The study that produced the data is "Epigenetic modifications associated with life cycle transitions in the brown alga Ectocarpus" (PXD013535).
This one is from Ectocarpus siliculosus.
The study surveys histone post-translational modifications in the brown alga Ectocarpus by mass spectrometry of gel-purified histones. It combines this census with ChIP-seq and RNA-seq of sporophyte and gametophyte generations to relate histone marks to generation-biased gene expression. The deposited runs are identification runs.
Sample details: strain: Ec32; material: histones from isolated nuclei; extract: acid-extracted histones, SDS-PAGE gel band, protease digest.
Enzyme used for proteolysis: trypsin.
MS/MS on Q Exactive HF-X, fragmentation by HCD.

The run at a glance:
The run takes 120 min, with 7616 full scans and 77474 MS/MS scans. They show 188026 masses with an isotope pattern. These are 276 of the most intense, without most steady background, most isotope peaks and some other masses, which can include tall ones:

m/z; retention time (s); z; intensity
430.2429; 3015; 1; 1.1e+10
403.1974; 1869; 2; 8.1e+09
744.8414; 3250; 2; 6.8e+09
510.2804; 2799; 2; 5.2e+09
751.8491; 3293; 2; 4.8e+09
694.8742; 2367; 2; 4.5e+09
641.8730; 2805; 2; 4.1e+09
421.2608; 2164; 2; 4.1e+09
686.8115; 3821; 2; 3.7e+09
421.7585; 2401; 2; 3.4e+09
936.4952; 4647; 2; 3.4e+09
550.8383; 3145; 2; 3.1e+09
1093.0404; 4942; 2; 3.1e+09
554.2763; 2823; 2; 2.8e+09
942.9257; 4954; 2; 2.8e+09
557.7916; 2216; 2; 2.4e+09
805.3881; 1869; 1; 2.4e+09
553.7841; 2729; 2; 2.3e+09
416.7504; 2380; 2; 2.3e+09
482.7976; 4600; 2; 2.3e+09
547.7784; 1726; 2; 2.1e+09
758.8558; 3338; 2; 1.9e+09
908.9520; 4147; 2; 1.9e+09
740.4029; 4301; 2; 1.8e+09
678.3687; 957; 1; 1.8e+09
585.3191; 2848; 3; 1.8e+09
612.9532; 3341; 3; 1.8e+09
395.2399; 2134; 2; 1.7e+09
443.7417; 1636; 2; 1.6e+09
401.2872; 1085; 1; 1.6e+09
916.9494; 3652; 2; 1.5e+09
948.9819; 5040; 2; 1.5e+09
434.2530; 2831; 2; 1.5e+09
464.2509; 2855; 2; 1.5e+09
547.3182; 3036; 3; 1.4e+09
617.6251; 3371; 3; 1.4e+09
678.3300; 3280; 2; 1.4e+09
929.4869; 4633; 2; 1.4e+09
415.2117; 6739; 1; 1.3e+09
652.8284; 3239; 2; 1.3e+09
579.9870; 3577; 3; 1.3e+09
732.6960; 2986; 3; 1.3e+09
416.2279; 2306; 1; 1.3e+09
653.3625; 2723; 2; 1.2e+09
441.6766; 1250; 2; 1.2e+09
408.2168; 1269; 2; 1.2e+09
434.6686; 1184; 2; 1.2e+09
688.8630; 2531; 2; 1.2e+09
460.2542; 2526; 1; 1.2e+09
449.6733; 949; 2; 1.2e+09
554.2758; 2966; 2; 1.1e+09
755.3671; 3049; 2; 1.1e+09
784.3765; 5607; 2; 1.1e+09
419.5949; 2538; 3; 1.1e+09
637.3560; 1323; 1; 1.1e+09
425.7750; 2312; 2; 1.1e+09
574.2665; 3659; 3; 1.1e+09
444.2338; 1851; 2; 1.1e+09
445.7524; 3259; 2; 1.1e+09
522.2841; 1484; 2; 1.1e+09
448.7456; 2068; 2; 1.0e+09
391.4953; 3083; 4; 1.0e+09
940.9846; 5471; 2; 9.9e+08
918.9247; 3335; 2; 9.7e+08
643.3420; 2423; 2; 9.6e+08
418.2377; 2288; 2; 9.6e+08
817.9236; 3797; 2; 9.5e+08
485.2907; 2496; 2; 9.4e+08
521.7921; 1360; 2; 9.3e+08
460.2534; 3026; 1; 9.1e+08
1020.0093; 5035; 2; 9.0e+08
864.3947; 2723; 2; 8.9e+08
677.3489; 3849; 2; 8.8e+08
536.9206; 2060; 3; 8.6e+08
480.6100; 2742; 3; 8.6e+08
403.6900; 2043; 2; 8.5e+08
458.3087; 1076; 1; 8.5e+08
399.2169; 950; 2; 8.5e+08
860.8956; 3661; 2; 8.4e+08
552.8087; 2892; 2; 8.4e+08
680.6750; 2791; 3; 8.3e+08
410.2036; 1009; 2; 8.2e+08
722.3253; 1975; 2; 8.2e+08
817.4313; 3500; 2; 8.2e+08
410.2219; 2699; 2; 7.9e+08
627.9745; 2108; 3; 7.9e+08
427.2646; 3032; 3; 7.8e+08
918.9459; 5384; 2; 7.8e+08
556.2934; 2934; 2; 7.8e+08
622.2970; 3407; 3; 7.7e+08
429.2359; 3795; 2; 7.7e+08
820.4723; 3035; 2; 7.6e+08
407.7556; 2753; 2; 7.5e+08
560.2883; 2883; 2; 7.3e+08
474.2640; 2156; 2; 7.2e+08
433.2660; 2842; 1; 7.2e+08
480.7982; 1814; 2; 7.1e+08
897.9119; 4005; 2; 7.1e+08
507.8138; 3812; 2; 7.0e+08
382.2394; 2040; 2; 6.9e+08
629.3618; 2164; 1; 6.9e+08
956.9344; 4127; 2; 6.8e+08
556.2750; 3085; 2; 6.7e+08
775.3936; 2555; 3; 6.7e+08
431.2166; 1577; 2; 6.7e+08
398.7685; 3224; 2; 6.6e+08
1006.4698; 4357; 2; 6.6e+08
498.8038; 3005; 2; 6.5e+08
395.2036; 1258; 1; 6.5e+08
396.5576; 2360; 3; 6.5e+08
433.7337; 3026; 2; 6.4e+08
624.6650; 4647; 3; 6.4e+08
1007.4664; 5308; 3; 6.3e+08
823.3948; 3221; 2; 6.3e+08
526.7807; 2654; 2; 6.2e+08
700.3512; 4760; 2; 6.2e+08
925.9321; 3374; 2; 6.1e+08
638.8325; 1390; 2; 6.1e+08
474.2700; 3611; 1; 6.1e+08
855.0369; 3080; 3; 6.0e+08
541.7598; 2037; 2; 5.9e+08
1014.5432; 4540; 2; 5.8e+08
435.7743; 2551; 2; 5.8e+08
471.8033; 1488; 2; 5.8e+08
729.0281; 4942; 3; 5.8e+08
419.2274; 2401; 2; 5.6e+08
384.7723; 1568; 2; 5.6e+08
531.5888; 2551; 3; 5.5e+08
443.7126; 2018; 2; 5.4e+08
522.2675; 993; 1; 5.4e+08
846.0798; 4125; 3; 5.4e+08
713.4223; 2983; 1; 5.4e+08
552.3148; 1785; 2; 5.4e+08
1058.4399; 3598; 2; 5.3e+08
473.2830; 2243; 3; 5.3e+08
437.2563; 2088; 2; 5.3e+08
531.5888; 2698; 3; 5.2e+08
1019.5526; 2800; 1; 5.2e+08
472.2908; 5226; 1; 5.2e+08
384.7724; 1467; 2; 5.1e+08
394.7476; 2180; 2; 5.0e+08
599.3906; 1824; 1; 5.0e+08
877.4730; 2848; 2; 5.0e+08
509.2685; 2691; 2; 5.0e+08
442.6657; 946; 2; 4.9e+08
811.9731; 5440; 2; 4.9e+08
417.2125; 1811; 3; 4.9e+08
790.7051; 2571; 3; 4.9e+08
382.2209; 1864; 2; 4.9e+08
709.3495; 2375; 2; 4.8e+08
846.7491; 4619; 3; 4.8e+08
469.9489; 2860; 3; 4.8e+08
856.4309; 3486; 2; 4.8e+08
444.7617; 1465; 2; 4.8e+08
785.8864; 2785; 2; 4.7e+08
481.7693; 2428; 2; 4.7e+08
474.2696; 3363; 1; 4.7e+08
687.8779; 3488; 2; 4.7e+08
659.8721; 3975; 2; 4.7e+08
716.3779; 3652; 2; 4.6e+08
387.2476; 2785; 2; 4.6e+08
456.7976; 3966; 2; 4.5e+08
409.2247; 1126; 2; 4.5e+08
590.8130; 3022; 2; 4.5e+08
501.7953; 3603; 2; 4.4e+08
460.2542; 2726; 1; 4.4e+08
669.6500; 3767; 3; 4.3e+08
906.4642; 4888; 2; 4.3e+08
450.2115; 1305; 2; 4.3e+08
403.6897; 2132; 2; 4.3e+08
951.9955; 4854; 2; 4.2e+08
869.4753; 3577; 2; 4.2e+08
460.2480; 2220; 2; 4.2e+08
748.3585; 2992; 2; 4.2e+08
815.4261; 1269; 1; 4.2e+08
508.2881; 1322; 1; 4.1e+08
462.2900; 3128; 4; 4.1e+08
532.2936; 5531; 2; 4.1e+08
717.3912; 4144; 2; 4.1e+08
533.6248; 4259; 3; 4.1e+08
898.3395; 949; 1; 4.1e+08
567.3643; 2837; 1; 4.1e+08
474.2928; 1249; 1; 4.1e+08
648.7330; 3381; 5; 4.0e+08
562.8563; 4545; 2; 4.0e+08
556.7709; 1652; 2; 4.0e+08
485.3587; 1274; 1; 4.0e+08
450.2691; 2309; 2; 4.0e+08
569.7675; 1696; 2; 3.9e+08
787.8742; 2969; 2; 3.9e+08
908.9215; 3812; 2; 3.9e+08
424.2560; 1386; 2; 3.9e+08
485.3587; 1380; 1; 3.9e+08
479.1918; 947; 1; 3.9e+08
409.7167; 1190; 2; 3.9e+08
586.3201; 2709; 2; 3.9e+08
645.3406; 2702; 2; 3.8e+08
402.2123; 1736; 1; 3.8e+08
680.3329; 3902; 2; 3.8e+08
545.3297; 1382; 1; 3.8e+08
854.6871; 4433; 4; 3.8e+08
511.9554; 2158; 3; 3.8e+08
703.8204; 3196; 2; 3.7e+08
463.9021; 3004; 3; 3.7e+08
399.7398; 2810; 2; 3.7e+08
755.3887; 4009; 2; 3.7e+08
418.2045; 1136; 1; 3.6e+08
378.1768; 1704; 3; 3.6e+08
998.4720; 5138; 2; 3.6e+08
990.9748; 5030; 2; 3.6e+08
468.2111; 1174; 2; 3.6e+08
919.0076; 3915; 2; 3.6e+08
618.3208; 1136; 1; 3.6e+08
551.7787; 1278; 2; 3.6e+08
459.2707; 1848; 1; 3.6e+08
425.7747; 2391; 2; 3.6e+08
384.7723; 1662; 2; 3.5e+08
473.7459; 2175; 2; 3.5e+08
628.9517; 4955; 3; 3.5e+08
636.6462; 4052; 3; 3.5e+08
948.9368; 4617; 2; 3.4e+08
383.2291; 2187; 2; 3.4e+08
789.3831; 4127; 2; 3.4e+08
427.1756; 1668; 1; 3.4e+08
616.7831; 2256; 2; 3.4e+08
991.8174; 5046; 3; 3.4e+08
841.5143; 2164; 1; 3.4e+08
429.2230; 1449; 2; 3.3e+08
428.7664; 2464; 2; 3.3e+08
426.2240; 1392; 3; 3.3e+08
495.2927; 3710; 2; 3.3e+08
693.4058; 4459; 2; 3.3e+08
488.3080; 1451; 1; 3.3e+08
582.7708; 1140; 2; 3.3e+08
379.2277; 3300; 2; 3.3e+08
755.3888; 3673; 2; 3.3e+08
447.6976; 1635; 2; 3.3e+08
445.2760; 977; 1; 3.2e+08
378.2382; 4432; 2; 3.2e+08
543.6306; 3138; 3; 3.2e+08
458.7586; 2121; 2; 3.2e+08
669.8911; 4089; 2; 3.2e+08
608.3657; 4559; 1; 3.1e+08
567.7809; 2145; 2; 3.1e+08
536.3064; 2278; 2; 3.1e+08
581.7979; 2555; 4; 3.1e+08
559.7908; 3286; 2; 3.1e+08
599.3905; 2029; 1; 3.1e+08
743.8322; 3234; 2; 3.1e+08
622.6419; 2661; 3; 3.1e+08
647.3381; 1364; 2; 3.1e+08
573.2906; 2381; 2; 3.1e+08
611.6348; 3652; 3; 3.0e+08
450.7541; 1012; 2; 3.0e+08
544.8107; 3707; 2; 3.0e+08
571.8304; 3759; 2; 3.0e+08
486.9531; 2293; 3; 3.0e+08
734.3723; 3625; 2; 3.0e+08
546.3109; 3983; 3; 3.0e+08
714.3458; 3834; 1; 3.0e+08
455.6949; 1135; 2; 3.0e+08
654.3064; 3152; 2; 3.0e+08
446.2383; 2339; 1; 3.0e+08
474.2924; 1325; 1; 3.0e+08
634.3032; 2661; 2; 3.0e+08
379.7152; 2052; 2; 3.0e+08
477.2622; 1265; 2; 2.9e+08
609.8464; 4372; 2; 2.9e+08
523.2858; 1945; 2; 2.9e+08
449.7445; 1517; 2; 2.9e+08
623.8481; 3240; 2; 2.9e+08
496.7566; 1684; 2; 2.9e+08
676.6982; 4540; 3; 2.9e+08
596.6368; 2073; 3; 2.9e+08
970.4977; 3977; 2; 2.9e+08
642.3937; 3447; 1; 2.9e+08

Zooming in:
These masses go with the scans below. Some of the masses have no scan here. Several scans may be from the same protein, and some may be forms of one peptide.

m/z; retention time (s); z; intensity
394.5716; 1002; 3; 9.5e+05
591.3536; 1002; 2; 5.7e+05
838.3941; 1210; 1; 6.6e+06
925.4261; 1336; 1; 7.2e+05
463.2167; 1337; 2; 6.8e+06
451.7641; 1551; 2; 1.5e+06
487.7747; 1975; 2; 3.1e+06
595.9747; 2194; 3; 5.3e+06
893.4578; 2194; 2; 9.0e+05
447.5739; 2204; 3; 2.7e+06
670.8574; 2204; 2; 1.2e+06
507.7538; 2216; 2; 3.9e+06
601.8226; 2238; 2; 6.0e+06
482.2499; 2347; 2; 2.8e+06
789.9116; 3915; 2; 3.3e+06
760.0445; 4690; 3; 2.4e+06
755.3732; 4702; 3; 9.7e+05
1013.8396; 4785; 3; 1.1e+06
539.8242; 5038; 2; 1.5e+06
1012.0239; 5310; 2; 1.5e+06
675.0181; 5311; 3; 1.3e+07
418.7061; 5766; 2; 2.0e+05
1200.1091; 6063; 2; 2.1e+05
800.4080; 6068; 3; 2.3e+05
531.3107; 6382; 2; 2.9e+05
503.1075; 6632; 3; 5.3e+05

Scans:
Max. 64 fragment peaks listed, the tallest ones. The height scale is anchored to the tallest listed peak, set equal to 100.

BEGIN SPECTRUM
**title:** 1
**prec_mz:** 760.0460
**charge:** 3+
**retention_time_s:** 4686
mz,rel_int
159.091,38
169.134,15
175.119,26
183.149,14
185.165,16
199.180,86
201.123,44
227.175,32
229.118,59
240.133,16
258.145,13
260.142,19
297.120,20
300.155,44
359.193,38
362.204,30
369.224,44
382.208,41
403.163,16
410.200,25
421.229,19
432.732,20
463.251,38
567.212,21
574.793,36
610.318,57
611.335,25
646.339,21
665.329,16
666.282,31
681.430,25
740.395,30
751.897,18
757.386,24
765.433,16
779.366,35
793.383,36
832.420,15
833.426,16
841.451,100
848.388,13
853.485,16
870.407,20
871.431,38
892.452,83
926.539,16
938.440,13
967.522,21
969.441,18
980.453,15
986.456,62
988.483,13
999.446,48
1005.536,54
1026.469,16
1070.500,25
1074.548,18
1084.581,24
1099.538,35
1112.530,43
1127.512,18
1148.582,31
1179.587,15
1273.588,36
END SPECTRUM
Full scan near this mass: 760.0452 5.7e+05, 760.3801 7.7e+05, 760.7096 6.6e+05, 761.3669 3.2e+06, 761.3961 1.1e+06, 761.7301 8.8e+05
First choice: LLDEGHQVIC[Propionamide]LDNFFTSQK 0.90
From: UDP-glucuronate decarboxylase (Esi_0946_0002, D7G944)
Fragment ions: a2 199.180, b2 227.175, y2-NH3 258.145, y3 362.204, int. C[Propionamide]LD 403.163, y4 463.251, y5 610.318, b6 665.329, y6 757.386, b7 793.383, y7 871.431, b8 892.452, y8 986.456, b9 1005.536, y17^2 1026.469, y9 1099.538, b10 1179.587, y10 1273.588

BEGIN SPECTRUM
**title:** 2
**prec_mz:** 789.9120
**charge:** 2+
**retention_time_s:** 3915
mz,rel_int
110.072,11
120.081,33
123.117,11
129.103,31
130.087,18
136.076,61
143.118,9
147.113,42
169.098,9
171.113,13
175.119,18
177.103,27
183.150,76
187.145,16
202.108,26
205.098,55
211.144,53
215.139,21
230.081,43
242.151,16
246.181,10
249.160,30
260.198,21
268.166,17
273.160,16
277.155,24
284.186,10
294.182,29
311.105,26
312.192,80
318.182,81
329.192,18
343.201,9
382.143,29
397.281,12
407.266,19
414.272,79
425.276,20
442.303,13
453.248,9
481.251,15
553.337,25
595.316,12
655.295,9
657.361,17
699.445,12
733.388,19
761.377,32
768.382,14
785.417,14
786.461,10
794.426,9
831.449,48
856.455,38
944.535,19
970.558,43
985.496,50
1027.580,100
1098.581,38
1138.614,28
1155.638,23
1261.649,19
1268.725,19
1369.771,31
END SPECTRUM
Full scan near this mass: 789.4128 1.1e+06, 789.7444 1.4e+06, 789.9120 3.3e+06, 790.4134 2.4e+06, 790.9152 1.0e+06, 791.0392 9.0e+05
First choice: GFLYLEAQNEPAVK 0.99
From: Transcription elongation factor SPT5 (Esi_0117_0017, D7FI29)
Fragment ions: immonium F 120.081, y1-H2O 129.103, y1-NH3 130.087, immonium Y 136.076, y1 147.113, a2 177.103, b2 205.098, y2 246.181, int. PAV 268.166, b3 318.182, y4 414.272, a4 453.248, b4 481.251, y6 657.361, y7 785.417, y8 856.455, y9 985.496, y10 1098.581, y11 1261.649
Another precursor seems to contribute: YM[Oxidation]AVAVQGGGGPFAVLPYNKPGR/3 at m/z 789.07, with y1 175.119, b2 311.105, y3 329.192, b3 382.143, y7 831.449, y8 944.535

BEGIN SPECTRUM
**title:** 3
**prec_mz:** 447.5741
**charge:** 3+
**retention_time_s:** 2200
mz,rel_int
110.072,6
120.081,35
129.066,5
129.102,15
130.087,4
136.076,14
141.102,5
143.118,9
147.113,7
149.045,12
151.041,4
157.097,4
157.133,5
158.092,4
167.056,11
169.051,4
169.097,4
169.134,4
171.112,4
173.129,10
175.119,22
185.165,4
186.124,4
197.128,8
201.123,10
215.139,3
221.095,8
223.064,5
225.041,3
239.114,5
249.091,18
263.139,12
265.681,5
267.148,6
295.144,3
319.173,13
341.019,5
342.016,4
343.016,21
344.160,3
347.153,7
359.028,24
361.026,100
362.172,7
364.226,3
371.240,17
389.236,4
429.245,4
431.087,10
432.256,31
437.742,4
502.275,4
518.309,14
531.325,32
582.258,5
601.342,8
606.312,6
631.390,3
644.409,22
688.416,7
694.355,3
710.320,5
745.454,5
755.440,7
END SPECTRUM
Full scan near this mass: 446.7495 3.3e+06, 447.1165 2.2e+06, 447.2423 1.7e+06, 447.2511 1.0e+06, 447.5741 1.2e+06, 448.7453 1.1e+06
First choice: THTQNAGIFPVR 0.99
From: Transcription elongation factor SPT5 (Esi_0117_0017, D7FI29)
Fragment ions: immonium H 110.072, immonium F 120.081, y1-NH3 158.092, y1 175.119, y3^2 186.124, b2 239.114, b7-NH3^2 347.153, y3 371.240, y4 518.309, b5 582.258, y5 631.390, y6 688.416, b7 710.320
Another precursor seems to contribute: M[Oxidation]TLVLSGR/2 at m/z 446.75, with b2 249.091, y3 319.173, b3 362.172, y4 432.256, y5 531.325, y6 644.409, y7 745.454

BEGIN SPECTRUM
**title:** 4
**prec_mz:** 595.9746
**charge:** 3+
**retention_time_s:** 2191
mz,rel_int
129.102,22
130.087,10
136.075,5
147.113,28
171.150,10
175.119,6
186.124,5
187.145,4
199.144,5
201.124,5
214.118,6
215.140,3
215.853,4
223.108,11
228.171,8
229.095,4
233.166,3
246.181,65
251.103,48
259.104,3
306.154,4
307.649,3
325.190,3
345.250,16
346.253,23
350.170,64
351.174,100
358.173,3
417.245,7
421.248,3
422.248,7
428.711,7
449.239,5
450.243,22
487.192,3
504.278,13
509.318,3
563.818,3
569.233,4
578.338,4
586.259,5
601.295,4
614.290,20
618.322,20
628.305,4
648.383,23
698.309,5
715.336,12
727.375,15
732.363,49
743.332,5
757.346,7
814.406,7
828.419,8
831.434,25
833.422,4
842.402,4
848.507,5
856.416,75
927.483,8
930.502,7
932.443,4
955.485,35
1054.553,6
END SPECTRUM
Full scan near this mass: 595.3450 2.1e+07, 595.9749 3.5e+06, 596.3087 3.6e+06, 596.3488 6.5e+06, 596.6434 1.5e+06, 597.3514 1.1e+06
First choice: VNREDLEVVNNSGNVK 0.99
From: Transcription elongation factor SPT5 (Esi_0117_0017, D7FI29)
Fragment ions: y1-H2O 129.102, y1-NH3 130.087, y1 147.113, int. VV-CO 171.150, a2 186.124, int. VV 199.144, b2 214.118, y2-H2O 228.171, int. NN 229.095, y2 246.181, int. NSG 259.104, b5^2 307.649, y7-NH3^2 358.173, y4 417.245, b7^2 428.711, y5 504.278, y6-NH3 601.295, b5 614.290, y6 618.322, y7-NH3 715.336, b6 727.375, y7 732.363, y8-NH3 814.406, a7 828.419, y8 831.434, b7 856.416, y9 930.502, b8 955.485, b9 1054.553

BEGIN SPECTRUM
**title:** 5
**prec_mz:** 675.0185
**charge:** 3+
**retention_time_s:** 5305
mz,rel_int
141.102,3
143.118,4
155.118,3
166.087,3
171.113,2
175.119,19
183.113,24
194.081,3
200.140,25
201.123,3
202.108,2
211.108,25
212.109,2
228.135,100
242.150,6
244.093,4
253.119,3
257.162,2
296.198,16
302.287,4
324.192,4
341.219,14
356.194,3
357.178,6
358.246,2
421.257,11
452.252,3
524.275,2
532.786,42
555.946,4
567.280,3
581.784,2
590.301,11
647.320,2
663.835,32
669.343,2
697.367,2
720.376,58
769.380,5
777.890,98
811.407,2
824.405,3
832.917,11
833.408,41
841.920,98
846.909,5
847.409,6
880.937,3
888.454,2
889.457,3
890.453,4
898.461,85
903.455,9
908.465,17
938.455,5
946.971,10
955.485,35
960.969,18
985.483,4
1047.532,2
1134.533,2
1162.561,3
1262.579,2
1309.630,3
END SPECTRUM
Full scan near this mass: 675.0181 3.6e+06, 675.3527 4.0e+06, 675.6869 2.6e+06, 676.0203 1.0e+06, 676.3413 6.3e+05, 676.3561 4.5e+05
First choice: LNIQDLFDRPNFEFVR 0.99
From: UDP-glucuronate decarboxylase (Esi_0946_0002, D7G944)
Fragment ions: y1 175.119, a2 200.140, b2-NH3 211.108, b2-NH3 isotope 212.109, b2 228.135, int. IQ 242.150, int. QD 244.093, y2-NH3 257.162, b3-NH3 324.192, b3 341.219, int. NIQ 356.194, int. IQD 357.178, y3 421.257, b4-NH3 452.252, y8-NH3^2 524.275, y8^2 532.786, b5-NH3 567.280, y9-NH3^2 581.784, y9^2 590.301, parent-NH3^3 669.343, y5 697.367, y11^2 720.376, y12-NH3^2 769.380, y12^2 777.890, y6 811.407, y13-H2O^2 832.917, y13-NH3^2 833.408, y13^2 841.920, y14-H2O^2 889.457, y7-H2O 890.453, y14^2 898.461, y7 908.465, y15-NH3^2 946.971, y15^2 955.485, y8-NH3 1047.532, y9-NH3 1162.561

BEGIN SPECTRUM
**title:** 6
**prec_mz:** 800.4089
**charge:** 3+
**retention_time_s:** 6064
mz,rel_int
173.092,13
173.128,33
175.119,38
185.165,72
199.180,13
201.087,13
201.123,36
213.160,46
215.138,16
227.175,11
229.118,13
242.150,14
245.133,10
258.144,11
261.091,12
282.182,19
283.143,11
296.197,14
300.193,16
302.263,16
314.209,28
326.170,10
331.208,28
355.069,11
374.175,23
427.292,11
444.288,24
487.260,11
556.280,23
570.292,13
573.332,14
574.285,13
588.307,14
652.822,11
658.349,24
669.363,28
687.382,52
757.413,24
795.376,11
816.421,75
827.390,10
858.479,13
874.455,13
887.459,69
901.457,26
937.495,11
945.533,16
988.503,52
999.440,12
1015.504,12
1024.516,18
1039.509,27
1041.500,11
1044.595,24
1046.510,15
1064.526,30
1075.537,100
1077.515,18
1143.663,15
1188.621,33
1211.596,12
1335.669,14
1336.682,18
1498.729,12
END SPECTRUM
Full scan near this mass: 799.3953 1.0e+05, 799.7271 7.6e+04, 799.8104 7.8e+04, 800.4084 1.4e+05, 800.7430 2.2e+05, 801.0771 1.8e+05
First choice: VISLGDSTQYFLSTAENELGVR 0.99
From: S1 motif domain-containing protein (Esi_0141_0007, D8LF37)
Fragment ions: int. TA 173.092, int. IS-CO 173.128, y1 175.119, a2 185.165, int. AE 201.087, int. IS 201.123, b2 213.160, int. SLG 258.144, b3-H2O 282.182, int. ISL-H2O 296.197, b3 300.193, int. ISL 314.209, y3 331.208, y4 444.288, y5 573.332, y6-H2O 669.363, y6 687.382, y7 816.421, y8 887.459, b9 901.457, y9 988.503, y19-H2O^2 1041.500, b10-H2O 1046.510, b10 1064.526, y10 1075.537, y11 1188.621, b11 1211.596

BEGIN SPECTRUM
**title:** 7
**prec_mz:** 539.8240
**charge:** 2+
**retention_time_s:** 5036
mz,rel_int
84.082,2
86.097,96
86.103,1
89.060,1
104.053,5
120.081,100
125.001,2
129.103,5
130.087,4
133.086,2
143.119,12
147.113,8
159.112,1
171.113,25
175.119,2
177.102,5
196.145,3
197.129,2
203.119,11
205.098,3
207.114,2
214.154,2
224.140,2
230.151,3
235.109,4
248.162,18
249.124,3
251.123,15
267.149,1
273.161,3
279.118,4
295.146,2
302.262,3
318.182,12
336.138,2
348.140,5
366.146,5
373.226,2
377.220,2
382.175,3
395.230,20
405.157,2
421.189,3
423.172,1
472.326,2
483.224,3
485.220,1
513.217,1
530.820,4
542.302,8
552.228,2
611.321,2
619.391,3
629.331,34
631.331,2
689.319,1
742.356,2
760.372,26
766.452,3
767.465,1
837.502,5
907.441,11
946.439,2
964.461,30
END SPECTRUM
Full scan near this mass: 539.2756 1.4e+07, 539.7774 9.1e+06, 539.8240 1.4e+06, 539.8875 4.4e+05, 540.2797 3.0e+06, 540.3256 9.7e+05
First choice: QLAFFLLAR 0.98
From: Uncharacterized protein (Esi_0016_0005, D7FLG4)
Fragment ions: immonium L/I 86.097, immonium F 120.081, y1 175.119, a2 214.154, b2-H2O 224.140, y4 472.326, parent-H2O^2 530.820, y5 619.391, y6 766.452, y7 837.502
Another precursor seems to contribute: LGFMSFFTK/2 at m/z 539.28, with y1 147.113, b2 171.113, y2 248.162, b3 318.182, y3 395.230, y5 629.331, y6 760.372, y7 907.441, y8 964.461

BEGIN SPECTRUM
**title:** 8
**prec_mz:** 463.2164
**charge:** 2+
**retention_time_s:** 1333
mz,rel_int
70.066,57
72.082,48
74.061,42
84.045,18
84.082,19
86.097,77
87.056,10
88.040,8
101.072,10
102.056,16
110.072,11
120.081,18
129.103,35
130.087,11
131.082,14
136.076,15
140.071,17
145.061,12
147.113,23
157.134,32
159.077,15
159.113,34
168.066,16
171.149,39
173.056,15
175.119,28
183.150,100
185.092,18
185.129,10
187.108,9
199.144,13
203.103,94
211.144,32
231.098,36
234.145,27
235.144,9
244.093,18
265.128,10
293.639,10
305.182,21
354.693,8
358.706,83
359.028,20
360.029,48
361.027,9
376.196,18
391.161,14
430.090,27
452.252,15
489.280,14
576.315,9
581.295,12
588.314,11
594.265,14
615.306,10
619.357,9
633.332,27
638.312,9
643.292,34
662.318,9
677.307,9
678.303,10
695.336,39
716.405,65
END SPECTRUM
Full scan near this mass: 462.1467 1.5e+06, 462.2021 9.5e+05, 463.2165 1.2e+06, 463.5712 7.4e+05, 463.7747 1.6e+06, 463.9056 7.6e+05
First choice: TENEFASK 0.99
From: UDP-glucuronate decarboxylase (Esi_0946_0002, D7G944)
Fragment ions: a1 74.061, immonium E-H2O 84.045, immonium K-NH3 84.082, immonium N 87.056, immonium E 102.056, immonium F 120.081, y1-H2O 129.103, y1-NH3 130.087, y1 147.113, a2 203.103, b2 231.098, y2 234.145, y3 305.182, int. NEF 391.161, y4 452.252, y5 581.295, y6 695.336

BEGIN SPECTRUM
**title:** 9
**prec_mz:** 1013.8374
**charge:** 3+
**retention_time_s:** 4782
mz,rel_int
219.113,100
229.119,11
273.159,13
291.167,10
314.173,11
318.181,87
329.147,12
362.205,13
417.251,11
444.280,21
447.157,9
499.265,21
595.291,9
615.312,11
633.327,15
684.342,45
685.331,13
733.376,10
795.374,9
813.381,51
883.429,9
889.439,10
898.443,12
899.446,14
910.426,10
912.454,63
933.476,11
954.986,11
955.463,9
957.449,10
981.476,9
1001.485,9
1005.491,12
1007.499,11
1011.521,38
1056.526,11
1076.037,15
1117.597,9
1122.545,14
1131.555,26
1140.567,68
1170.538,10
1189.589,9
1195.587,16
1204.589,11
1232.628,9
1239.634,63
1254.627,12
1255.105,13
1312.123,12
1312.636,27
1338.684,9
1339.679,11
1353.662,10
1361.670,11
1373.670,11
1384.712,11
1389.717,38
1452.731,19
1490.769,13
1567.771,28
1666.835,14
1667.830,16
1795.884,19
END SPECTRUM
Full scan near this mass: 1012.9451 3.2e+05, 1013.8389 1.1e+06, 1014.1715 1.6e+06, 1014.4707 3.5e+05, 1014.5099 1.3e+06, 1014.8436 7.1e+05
First choice: AFVVDTQQNQLEVDNVVEVVEGQHAGSK 0.99
From: Transcription elongation factor SPT5 (Esi_0117_0017, D7FI29)
Fragment ions: b2 219.113, int. EV 229.119, y3-H2O 273.159, y3 291.167, int. VVD 314.173, b3 318.181, int. VDN 329.147, y4 362.205, b4 417.251, y5 499.265, b6-H2O 615.312, b6 633.327, y7 684.342, y8-H2O 795.374, y8 813.381, b8 889.439, y17^2 898.443, y9 912.454, y18^2 954.986, y10 1011.521, y20^2 1076.037, y11-H2O 1122.545, b10 1131.555, y11 1140.567, y22-NH3^2 1195.587, y12 1239.634, y23^2 1254.627, y24^2 1312.123, y25^2 1361.670, b12 1373.670, y14 1452.731, y15 1567.771, y16 1666.835, y16 isotope 1667.830, y17 1795.884

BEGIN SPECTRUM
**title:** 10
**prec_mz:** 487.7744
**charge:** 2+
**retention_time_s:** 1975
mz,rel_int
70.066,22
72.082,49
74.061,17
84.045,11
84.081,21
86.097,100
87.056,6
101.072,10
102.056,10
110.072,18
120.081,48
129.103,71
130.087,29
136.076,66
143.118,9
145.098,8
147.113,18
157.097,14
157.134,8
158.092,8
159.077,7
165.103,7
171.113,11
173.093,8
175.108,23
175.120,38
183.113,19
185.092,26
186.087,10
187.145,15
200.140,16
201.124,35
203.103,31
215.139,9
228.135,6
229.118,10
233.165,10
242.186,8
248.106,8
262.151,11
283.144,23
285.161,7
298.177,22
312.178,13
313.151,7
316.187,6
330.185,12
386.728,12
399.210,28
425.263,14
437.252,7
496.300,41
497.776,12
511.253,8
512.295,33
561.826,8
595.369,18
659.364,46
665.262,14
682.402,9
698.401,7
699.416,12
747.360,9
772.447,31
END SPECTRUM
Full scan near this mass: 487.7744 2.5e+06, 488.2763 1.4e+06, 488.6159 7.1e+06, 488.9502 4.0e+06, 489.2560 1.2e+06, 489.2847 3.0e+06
First choice: TTLFLHSR 0.99
From: Transcription elongation factor SPT5 (Esi_0117_0017, D7FI29)
Fragment ions: a1 74.061, immonium L/I 86.097, immonium H 110.072, immonium F 120.081, y1-NH3 158.092, a2 175.108, y1 175.120, b2-H2O 185.092, int. TL-CO 187.145, b2 203.103, int. TL 215.139, y2 262.151, b3-H2O 298.177, b3 316.187, y5^2 330.185, y6^2 386.728, y3 399.210, y7^2 437.252, y4 512.295, y5 659.364, y6 772.447
Another precursor seems to contribute: EVLKPNTSVALHR/3 at m/z 488.62, with b2 229.118, y2 312.178, y3 425.263, y4 496.300, y5 595.369, y6 682.402

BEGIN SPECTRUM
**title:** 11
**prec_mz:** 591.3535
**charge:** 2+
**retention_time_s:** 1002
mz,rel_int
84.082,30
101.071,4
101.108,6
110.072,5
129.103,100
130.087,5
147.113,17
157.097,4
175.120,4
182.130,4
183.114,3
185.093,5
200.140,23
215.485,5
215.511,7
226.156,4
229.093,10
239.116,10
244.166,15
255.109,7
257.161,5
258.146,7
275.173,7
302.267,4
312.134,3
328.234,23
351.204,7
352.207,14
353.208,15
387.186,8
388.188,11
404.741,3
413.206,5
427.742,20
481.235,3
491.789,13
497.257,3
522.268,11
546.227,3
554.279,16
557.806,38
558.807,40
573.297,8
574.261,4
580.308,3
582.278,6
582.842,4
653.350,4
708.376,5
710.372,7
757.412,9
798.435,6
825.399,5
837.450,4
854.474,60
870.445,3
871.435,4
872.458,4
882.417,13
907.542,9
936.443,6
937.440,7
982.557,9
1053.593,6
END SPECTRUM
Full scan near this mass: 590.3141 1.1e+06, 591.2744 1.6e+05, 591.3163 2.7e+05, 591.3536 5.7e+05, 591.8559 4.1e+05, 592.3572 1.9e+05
First choice: KAKPPSQAVQK 0.99
From: Uncharacterized protein (Esi_0100_0078, D8LCC2)
Fragment ions: immonium K-NH3 84.082, immonium Q 101.071, a1 101.108, y1-H2O 129.103, y1-NH3 130.087, y1 147.113, b2-H2O 182.130, b2-NH3 183.114, b2 200.140, y2-H2O 257.161, y2-NH3 258.146, y2 275.173, b3 328.234, b8^2 404.741, y8^2 427.742, y9^2 491.789, int. PPSQAV 580.308, parent-NH3^2 582.842, y7 757.412, y8-NH3 837.450, y8 854.474, b9 907.542, y9 982.557, y10 1053.593

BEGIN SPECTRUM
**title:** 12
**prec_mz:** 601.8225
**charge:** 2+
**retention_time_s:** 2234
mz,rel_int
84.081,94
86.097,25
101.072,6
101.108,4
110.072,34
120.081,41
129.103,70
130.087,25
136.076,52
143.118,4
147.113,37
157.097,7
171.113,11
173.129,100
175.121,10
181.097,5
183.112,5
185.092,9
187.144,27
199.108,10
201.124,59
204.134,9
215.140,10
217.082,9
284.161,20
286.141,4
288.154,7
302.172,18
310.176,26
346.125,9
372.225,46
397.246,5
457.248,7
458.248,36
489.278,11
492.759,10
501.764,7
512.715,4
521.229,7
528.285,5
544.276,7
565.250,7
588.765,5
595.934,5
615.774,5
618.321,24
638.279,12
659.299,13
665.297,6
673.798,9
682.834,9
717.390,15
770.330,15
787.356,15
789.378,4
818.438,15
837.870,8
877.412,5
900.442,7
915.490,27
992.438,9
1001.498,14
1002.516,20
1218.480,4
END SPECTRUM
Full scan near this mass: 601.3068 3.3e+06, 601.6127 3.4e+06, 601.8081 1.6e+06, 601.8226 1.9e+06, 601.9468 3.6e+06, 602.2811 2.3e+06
First choice: SLSPTVESQVR 0.99
From: Uncharacterized protein (Esi_0016_0005, D7FLG4)
Fragment ions: immonium L/I 86.097, immonium Q 101.072, a2 173.129, y1 175.121, b2-H2O 183.112, b2 201.124, int. SPT 286.141, b3 288.154, y8^2 458.248, y4 489.278, y9-H2O^2 492.759, y9^2 501.764, y5 618.321, y6 717.390, y7 818.438, y8 915.490, y9 1002.516
Another precursor seems to contribute: SITIQDGDPAGK/2 at m/z 601.31, with y1 147.113, y2 204.134, b3 302.172, y4 372.225, y6 544.276, y7 659.299, y8 787.356, y9 900.442

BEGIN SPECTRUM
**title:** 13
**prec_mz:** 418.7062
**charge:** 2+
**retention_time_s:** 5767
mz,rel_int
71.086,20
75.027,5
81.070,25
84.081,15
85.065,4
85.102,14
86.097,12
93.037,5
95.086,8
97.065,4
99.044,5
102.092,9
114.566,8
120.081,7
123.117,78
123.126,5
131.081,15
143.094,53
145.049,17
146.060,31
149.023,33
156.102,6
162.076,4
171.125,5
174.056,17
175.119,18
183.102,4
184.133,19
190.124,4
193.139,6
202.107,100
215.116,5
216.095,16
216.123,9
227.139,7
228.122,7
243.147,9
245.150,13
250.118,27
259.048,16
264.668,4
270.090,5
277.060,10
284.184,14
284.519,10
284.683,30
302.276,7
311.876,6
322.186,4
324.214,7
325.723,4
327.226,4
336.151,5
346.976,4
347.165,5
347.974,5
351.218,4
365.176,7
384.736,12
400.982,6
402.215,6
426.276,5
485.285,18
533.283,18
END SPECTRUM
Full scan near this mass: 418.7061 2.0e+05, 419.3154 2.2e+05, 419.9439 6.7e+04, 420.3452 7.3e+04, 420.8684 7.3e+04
First choice: no confident match

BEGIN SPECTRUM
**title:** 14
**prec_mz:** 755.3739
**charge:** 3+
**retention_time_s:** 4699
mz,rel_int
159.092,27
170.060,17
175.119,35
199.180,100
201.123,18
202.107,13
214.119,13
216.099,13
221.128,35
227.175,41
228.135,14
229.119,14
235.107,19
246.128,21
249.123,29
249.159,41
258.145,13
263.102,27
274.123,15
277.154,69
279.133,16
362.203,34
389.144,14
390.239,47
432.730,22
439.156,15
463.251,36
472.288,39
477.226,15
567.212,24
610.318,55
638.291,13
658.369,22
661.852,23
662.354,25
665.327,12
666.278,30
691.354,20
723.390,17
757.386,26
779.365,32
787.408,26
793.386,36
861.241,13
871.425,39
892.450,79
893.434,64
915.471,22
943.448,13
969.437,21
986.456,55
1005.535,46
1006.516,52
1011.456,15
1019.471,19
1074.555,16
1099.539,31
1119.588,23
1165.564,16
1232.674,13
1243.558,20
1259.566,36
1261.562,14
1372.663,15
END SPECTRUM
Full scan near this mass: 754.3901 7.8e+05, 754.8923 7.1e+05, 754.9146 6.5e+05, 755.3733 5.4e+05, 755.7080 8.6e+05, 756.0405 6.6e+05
Against scan 1, this peptide measures about 14.02 Da lighter. The peaks in common include that scan's b9, y3, y4, y5, y6, y7, y8 and y9. Moved by the same mass, divided by the ion's charge: that scan's b10 to 1165.564, y10 to 1259.566, y17^2 to 1019.471.
First choice: LLDEGHQVIC[Carbamidomethyl]LDNFFTSQK 0.99
From: UDP-glucuronate decarboxylase (Esi_0946_0002, D7G944)
Fragment ions: a2 199.180, int. LD-CO 201.123, int. SQ 216.099, int. FT-CO 221.128, b2 227.175, int. QV 228.135, int. LD 229.119, int. IC[Carbamidomethyl]-CO 246.128, int. FT 249.123, y2-NH3 258.145, int. IC[Carbamidomethyl] 274.123, y3 362.203, int. DEGH 439.156, y4 463.251, y5 610.318, b6 665.327, y6 757.386, b7 793.386, y7 871.425, b8 892.450, b16-NH3^2 943.448, y8-NH3 969.437, y8 986.456, b9 1005.535, y17^2 1019.471, y9 1099.539, b10 1165.564, y10 1259.566, y11 1372.663
Another precursor seems to contribute: LYLLISDTLGSEGK/2 at m/z 754.91, with b2 277.154, b3 390.239, y5 477.226, y11 1119.588, y12 1232.674

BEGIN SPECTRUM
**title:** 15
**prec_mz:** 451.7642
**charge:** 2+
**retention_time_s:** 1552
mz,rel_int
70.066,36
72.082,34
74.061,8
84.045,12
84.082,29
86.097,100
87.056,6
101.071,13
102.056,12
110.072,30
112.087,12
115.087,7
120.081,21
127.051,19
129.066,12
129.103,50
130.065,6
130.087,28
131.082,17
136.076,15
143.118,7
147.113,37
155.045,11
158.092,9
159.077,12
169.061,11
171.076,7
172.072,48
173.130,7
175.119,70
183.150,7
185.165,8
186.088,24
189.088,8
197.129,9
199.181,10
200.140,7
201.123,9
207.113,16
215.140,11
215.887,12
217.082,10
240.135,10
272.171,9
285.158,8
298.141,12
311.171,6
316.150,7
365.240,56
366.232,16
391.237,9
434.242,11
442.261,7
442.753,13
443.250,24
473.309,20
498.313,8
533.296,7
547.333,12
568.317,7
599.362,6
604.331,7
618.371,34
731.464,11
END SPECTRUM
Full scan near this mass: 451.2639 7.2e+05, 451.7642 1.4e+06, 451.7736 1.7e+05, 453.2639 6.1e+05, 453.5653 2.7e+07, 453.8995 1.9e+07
First choice: GNLARPFK 0.99
From: Uncharacterized protein (Esi_0016_0005, D7FLG4)
Fragment ions: immonium P 70.066, immonium K-NH3 84.082, immonium L/I 86.097, immonium N 87.056, immonium R-NH3 112.087, immonium F 120.081, y1-H2O 129.103, y1-NH3 130.087, y1 147.113, b2-NH3 155.045, b2 172.072, b3 285.158, y6^2 366.232, y3 391.237, parent-H2O^2 442.753, parent-NH3^2 443.250, y4 547.333, y5 618.371, y6 731.464

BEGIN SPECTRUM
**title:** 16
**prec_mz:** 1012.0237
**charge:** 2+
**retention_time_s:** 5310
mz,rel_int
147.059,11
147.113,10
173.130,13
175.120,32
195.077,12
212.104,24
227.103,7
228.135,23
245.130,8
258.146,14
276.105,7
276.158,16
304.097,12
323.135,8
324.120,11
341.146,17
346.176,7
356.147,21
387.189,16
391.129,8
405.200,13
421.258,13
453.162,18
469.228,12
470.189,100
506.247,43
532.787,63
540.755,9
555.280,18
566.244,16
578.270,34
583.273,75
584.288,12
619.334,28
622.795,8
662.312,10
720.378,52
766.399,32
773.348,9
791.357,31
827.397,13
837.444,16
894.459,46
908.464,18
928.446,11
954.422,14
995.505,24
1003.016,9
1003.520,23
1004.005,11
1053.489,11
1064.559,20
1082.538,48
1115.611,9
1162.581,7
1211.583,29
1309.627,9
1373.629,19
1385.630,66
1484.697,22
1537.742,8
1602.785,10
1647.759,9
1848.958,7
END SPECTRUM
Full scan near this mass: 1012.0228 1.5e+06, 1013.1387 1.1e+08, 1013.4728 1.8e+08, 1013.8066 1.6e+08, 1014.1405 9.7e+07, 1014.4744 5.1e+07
Same neutral mass as scan 5, at another charge and at about the same time. Shared peaks include scan 5's b2, y1, y3, y7, y8^2 and y11^2.
First choice: LNIQDLFDRPNFEFVR 0.90
From: UDP-glucuronate decarboxylase (Esi_0946_0002, D7G944)
Fragment ions: y1 175.120, b2 228.135, y3 421.258, y8^2 532.787, y11^2 720.378, y7 908.464, parent-H2O^2 1003.016, parent-NH3^2 1003.520, y8 1064.559, y9-NH3 1162.581, y10-NH3 1309.627, y12-NH3 1537.742, b13 1602.785

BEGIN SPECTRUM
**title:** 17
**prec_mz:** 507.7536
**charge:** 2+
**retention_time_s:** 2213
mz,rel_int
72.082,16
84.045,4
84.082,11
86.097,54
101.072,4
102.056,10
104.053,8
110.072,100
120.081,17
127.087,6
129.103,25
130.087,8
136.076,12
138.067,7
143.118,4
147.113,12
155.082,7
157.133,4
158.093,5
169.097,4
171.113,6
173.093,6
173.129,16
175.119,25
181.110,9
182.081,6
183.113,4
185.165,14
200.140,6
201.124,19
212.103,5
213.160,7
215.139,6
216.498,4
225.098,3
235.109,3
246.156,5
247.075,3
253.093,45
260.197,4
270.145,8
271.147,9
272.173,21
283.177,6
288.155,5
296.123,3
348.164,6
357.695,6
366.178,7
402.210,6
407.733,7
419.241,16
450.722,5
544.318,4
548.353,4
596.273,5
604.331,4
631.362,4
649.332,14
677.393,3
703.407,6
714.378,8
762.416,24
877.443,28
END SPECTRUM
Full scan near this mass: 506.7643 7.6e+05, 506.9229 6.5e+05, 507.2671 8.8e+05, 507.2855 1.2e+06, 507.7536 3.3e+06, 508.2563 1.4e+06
First choice: HDITEPFR 0.99
From: UDP-glucuronate decarboxylase (Esi_0946_0002, D7G944)
Fragment ions: immonium E-H2O 84.045, immonium L/I 86.097, immonium E 102.056, immonium H 110.072, immonium F 120.081, y1-NH3 158.093, y1 175.119, int. IT 215.139, a2 225.098, b2 253.093, b3-H2O 348.164, b3 366.178, y3-NH3 402.210, y3 419.241, b5 596.273, y5 649.332, y6 762.416, y7 877.443

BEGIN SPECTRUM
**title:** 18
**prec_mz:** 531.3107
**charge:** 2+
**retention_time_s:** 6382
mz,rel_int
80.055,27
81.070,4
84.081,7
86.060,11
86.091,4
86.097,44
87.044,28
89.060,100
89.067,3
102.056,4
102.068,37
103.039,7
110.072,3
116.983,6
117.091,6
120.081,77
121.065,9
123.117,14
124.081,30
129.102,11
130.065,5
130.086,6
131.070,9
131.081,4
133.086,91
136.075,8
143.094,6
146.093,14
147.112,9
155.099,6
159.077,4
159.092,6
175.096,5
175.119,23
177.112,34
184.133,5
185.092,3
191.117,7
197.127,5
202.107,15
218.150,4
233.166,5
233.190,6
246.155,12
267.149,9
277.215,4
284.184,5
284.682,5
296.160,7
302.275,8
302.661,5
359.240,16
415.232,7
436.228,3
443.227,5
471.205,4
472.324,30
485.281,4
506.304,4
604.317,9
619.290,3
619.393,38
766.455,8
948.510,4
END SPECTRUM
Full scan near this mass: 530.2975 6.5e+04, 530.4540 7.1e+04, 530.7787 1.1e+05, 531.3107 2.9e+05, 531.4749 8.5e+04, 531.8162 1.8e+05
Compared with scan 7, this peptide measures about 17.03 Da lighter. Shared peaks include that scan's y1, y4, y5 and y6.
First choice: [Gln->pyro-Glu]-QLAFFLLAR 0.99
From: Uncharacterized protein (Esi_0016_0005, D7FLG4)
Fragment ions: immonium L/I 86.097, immonium F 120.081, y1 175.119, a2 197.127, y2 246.155, b3 296.160, y3 359.240, a4 415.232, b4 443.227, y4 472.324, y5 619.393, y6 766.455

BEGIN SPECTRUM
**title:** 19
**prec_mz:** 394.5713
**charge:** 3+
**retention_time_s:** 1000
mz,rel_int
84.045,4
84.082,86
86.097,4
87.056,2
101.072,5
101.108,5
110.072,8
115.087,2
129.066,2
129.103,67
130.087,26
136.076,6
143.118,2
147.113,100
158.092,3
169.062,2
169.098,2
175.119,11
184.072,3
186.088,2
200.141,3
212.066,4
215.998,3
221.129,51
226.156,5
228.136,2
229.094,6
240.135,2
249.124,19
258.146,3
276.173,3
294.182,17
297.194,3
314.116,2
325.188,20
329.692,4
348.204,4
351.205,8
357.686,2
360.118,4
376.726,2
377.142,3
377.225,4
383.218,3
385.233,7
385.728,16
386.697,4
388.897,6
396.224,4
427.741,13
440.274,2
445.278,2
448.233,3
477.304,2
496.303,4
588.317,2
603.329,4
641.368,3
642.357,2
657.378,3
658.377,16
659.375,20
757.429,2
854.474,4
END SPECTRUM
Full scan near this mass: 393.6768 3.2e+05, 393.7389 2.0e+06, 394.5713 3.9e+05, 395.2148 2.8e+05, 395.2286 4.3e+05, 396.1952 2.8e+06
Same neutral mass as scan 11, at another charge and at about the same time. Shared peaks include scan 11's b2, y1, y7, y8 and y8^2.
First choice: KAKPPSQAVQK 0.99
From: Uncharacterized protein (Esi_0100_0078, D8LCC2)
Fragment ions: immonium Q-NH3 84.045, immonium K-NH3 84.082, immonium Q 101.072, a1 101.108, y1-H2O 129.103, y1-NH3 130.087, y1 147.113, b2 200.141, y2-NH3 258.146, int. AKP 297.194, parent-NH3^3 388.897, b8-NH3^2 396.224, y8^2 427.741, y4 445.278, y6-H2O 642.357, y7 757.429, y8 854.474

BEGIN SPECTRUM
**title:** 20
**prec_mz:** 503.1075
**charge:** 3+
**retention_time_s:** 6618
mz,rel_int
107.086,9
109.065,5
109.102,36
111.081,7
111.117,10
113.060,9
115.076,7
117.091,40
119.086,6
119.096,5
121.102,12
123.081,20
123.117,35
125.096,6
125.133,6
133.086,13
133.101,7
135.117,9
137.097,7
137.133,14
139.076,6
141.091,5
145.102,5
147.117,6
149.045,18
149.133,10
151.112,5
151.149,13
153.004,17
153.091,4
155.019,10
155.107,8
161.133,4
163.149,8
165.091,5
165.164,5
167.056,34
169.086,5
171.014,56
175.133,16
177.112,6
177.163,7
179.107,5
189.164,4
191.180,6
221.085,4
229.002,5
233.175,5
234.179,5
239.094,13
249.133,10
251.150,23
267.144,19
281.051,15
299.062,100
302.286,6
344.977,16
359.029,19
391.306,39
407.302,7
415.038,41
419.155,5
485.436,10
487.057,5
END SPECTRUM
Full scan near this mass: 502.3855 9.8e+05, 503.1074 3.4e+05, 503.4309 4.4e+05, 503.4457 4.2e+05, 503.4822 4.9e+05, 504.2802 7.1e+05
First choice: no peptide assigned

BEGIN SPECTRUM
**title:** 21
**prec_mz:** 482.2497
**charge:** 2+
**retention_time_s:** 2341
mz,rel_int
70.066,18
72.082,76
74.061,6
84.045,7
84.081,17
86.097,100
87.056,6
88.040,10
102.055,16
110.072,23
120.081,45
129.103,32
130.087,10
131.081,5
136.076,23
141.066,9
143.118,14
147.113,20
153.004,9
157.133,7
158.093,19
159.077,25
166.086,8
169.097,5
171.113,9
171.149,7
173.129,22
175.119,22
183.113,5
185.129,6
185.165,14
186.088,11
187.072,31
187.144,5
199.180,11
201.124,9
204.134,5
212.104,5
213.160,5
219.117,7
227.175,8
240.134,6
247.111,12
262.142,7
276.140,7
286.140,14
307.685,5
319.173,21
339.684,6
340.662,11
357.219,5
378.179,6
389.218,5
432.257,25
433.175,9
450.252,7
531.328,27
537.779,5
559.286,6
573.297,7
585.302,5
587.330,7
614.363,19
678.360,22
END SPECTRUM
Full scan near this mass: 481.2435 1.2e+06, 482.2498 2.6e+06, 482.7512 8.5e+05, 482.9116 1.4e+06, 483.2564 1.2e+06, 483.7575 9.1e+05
First choice: DAVM[Oxidation]VIGSR 0.85; or another sequence or form 0.15
From: Transcription elongation factor SPT5 (Esi_0117_0017, D7FI29)
Fragment ions: immonium V 72.082, immonium L/I 86.097, a1 88.040, int. AV-CO 143.118, y1-NH3 158.093, a2 159.077, int. AV 171.113, y1 175.119, int. VI-CO 185.165, b2 187.072, int. VI 213.160, int. VM[Oxidation]-CO 219.117, int. VM[Oxidation] 247.111, b3 286.140, y6-CH4SO^2 307.685, y3 319.173, y6^2 339.684, y7-CH4SO^2 357.219, y7^2 389.218, y4 432.257, b4 433.175, parent-CH4SO^2 450.252, y5 531.328, y6-CH4SO 614.363, y6 678.360

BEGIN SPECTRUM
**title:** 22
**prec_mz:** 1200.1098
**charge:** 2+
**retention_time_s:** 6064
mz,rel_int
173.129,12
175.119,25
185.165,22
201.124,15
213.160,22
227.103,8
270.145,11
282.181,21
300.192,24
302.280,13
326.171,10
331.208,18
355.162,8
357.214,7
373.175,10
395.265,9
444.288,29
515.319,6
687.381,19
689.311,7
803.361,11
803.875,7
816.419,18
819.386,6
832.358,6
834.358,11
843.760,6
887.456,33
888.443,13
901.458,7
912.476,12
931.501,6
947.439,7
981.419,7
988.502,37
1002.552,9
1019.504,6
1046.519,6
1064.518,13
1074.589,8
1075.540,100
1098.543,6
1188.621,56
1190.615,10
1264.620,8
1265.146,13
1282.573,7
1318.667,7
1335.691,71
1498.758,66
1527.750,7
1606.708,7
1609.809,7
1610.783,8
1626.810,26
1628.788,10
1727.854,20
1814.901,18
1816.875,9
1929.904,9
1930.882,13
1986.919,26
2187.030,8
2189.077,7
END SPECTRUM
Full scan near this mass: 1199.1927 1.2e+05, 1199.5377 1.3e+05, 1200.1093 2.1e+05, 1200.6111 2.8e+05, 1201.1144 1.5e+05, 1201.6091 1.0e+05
The same neutral mass as scan 6, in a different charge state and at about the same time. The peaks in common include scan 6's y3, y4, y6, y7, y8, y9, y10 and y11.
First choice: VISLGDSTQYFLSTAENELGVR 0.99
From: S1 motif domain-containing protein (Esi_0141_0007, D8LF37)
Fragment ions: int. IS-CO 173.129, y1 175.119, a2 185.165, int. IS 201.124, b2 213.160, b3-H2O 282.181, b3 300.192, y3 331.208, b4-H2O 395.265, y4 444.288, y6 687.381, y7 816.419, y8 887.456, b9 901.458, y9 988.502, b10-H2O 1046.519, b10 1064.518, y10 1075.540, y11 1188.621, y12-NH3 1318.667, y12 1335.691, y13 1498.758, y14-NH3 1609.809, y14 1626.810, y15 1727.854, y16 1814.901, y17 1929.904, y18 1986.919, y20 2187.030

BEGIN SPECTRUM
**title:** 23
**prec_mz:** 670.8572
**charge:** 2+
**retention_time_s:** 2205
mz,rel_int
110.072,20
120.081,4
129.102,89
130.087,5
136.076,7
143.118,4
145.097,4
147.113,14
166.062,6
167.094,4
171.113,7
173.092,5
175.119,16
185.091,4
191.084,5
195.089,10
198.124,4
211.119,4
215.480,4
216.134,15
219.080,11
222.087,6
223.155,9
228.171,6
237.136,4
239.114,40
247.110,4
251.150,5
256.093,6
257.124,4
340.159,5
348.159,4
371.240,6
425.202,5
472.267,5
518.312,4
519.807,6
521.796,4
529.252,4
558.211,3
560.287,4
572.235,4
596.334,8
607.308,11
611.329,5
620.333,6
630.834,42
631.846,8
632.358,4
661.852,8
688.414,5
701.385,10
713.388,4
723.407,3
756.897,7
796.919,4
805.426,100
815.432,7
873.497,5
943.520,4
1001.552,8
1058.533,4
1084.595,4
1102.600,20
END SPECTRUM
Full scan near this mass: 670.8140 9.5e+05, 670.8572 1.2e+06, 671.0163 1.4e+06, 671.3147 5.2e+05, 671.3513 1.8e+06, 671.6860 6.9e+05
The same neutral mass as scan 3, in a different charge state and at about the same time. Recurring here: scan 3's b2, y1, y3, y4 and y6.
First choice: THTQNAGIFPVR 0.99
From: Transcription elongation factor SPT5 (Esi_0117_0017, D7FI29)
Fragment ions: immonium H 110.072, immonium F 120.081, y1 175.119, a2 211.119, b2 239.114, b3 340.159, y3 371.240, y4 518.312, y11-H2O^2 611.329, y11^2 620.333, parent-H2O^2 661.852, y6 688.414, y8 873.497, y9 1001.552, y10-H2O 1084.595, y10 1102.600

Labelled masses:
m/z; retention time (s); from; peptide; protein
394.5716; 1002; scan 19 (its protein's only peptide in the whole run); KAKPPSQAVQK; Uncharacterized protein (D8LCC2) (rests on one peptide)
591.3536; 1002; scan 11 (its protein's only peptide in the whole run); KAKPPSQAVQK; Uncharacterized protein (D8LCC2) (rests on one peptide)
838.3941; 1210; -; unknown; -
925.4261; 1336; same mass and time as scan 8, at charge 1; TENEFASK; UDP-glucuronate decarboxylase (D7G944)
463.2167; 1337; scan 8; TENEFASK; UDP-glucuronate decarboxylase (D7G944)
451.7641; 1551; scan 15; GNLARPFK; Uncharacterized protein (D7FLG4)
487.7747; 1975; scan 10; TTLFLHSR; Transcription elongation factor SPT5 (D7FI29)
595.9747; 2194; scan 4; VNREDLEVVNNSGNVK; Transcription elongation factor SPT5 (D7FI29)
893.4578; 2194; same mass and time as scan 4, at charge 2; VNREDLEVVNNSGNVK; Transcription elongation factor SPT5 (D7FI29)
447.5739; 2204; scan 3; THTQNAGIFPVR; Transcription elongation factor SPT5 (D7FI29)
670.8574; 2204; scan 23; THTQNAGIFPVR; Transcription elongation factor SPT5 (D7FI29)
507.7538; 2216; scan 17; HDITEPFR; UDP-glucuronate decarboxylase (D7G944)
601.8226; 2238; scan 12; SLSPTVESQVR; Uncharacterized protein (D7FLG4)
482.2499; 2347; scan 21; DAVM[Oxidation]VIGSR; Transcription elongation factor SPT5 (D7FI29)
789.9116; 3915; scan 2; GFLYLEAQNEPAVK; Transcription elongation factor SPT5 (D7FI29)
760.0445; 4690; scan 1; LLDEGHQVIC[Propionamide]LDNFFTSQK; UDP-glucuronate decarboxylase (D7G944)
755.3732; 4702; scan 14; LLDEGHQVIC[Carbamidomethyl]LDNFFTSQK; UDP-glucuronate decarboxylase (D7G944)
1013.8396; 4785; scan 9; AFVVDTQQNQLEVDNVVEVVEGQHAGSK; Transcription elongation factor SPT5 (D7FI29)
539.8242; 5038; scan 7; QLAFFLLAR; Uncharacterized protein (D7FLG4)
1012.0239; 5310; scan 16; LNIQDLFDRPNFEFVR; UDP-glucuronate decarboxylase (D7G944)
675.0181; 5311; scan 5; LNIQDLFDRPNFEFVR; UDP-glucuronate decarboxylase (D7G944)
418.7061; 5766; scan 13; unknown; -
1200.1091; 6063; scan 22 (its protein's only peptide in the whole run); VISLGDSTQYFLSTAENELGVR; S1 motif domain-containing protein (D8LF37) (rests on one peptide)
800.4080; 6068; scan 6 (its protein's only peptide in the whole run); VISLGDSTQYFLSTAENELGVR; S1 motif domain-containing protein (D8LF37) (rests on one peptide)
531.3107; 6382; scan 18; [Gln->pyro-Glu]-QLAFFLLAR; Uncharacterized protein (D7FLG4)
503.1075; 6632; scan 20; unknown; -

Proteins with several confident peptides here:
- Scans 1, 5, 8, 14, 16 and 17: 4 peptides of UDP-glucuronate decarboxylase (Esi_0946_0002, D7G944). These scans cover residues 7-14 and 43-85 of its 146 residues.
- Scans 2, 3, 4, 9, 10, 21 and 23: 6 peptides of Transcription elongation factor SPT5 (Esi_0117_0017, D7FI29). These scans cover residues 205-218, 572-587, 605-632, 641-660 and 954-962 of its 1000 residues.
- Scans 7, 12, 15 and 18: 3 peptides of Uncharacterized protein (Esi_0016_0005, D7FLG4). These scans cover residues 16-24, 29-39 and 190-197 of its 280 residues.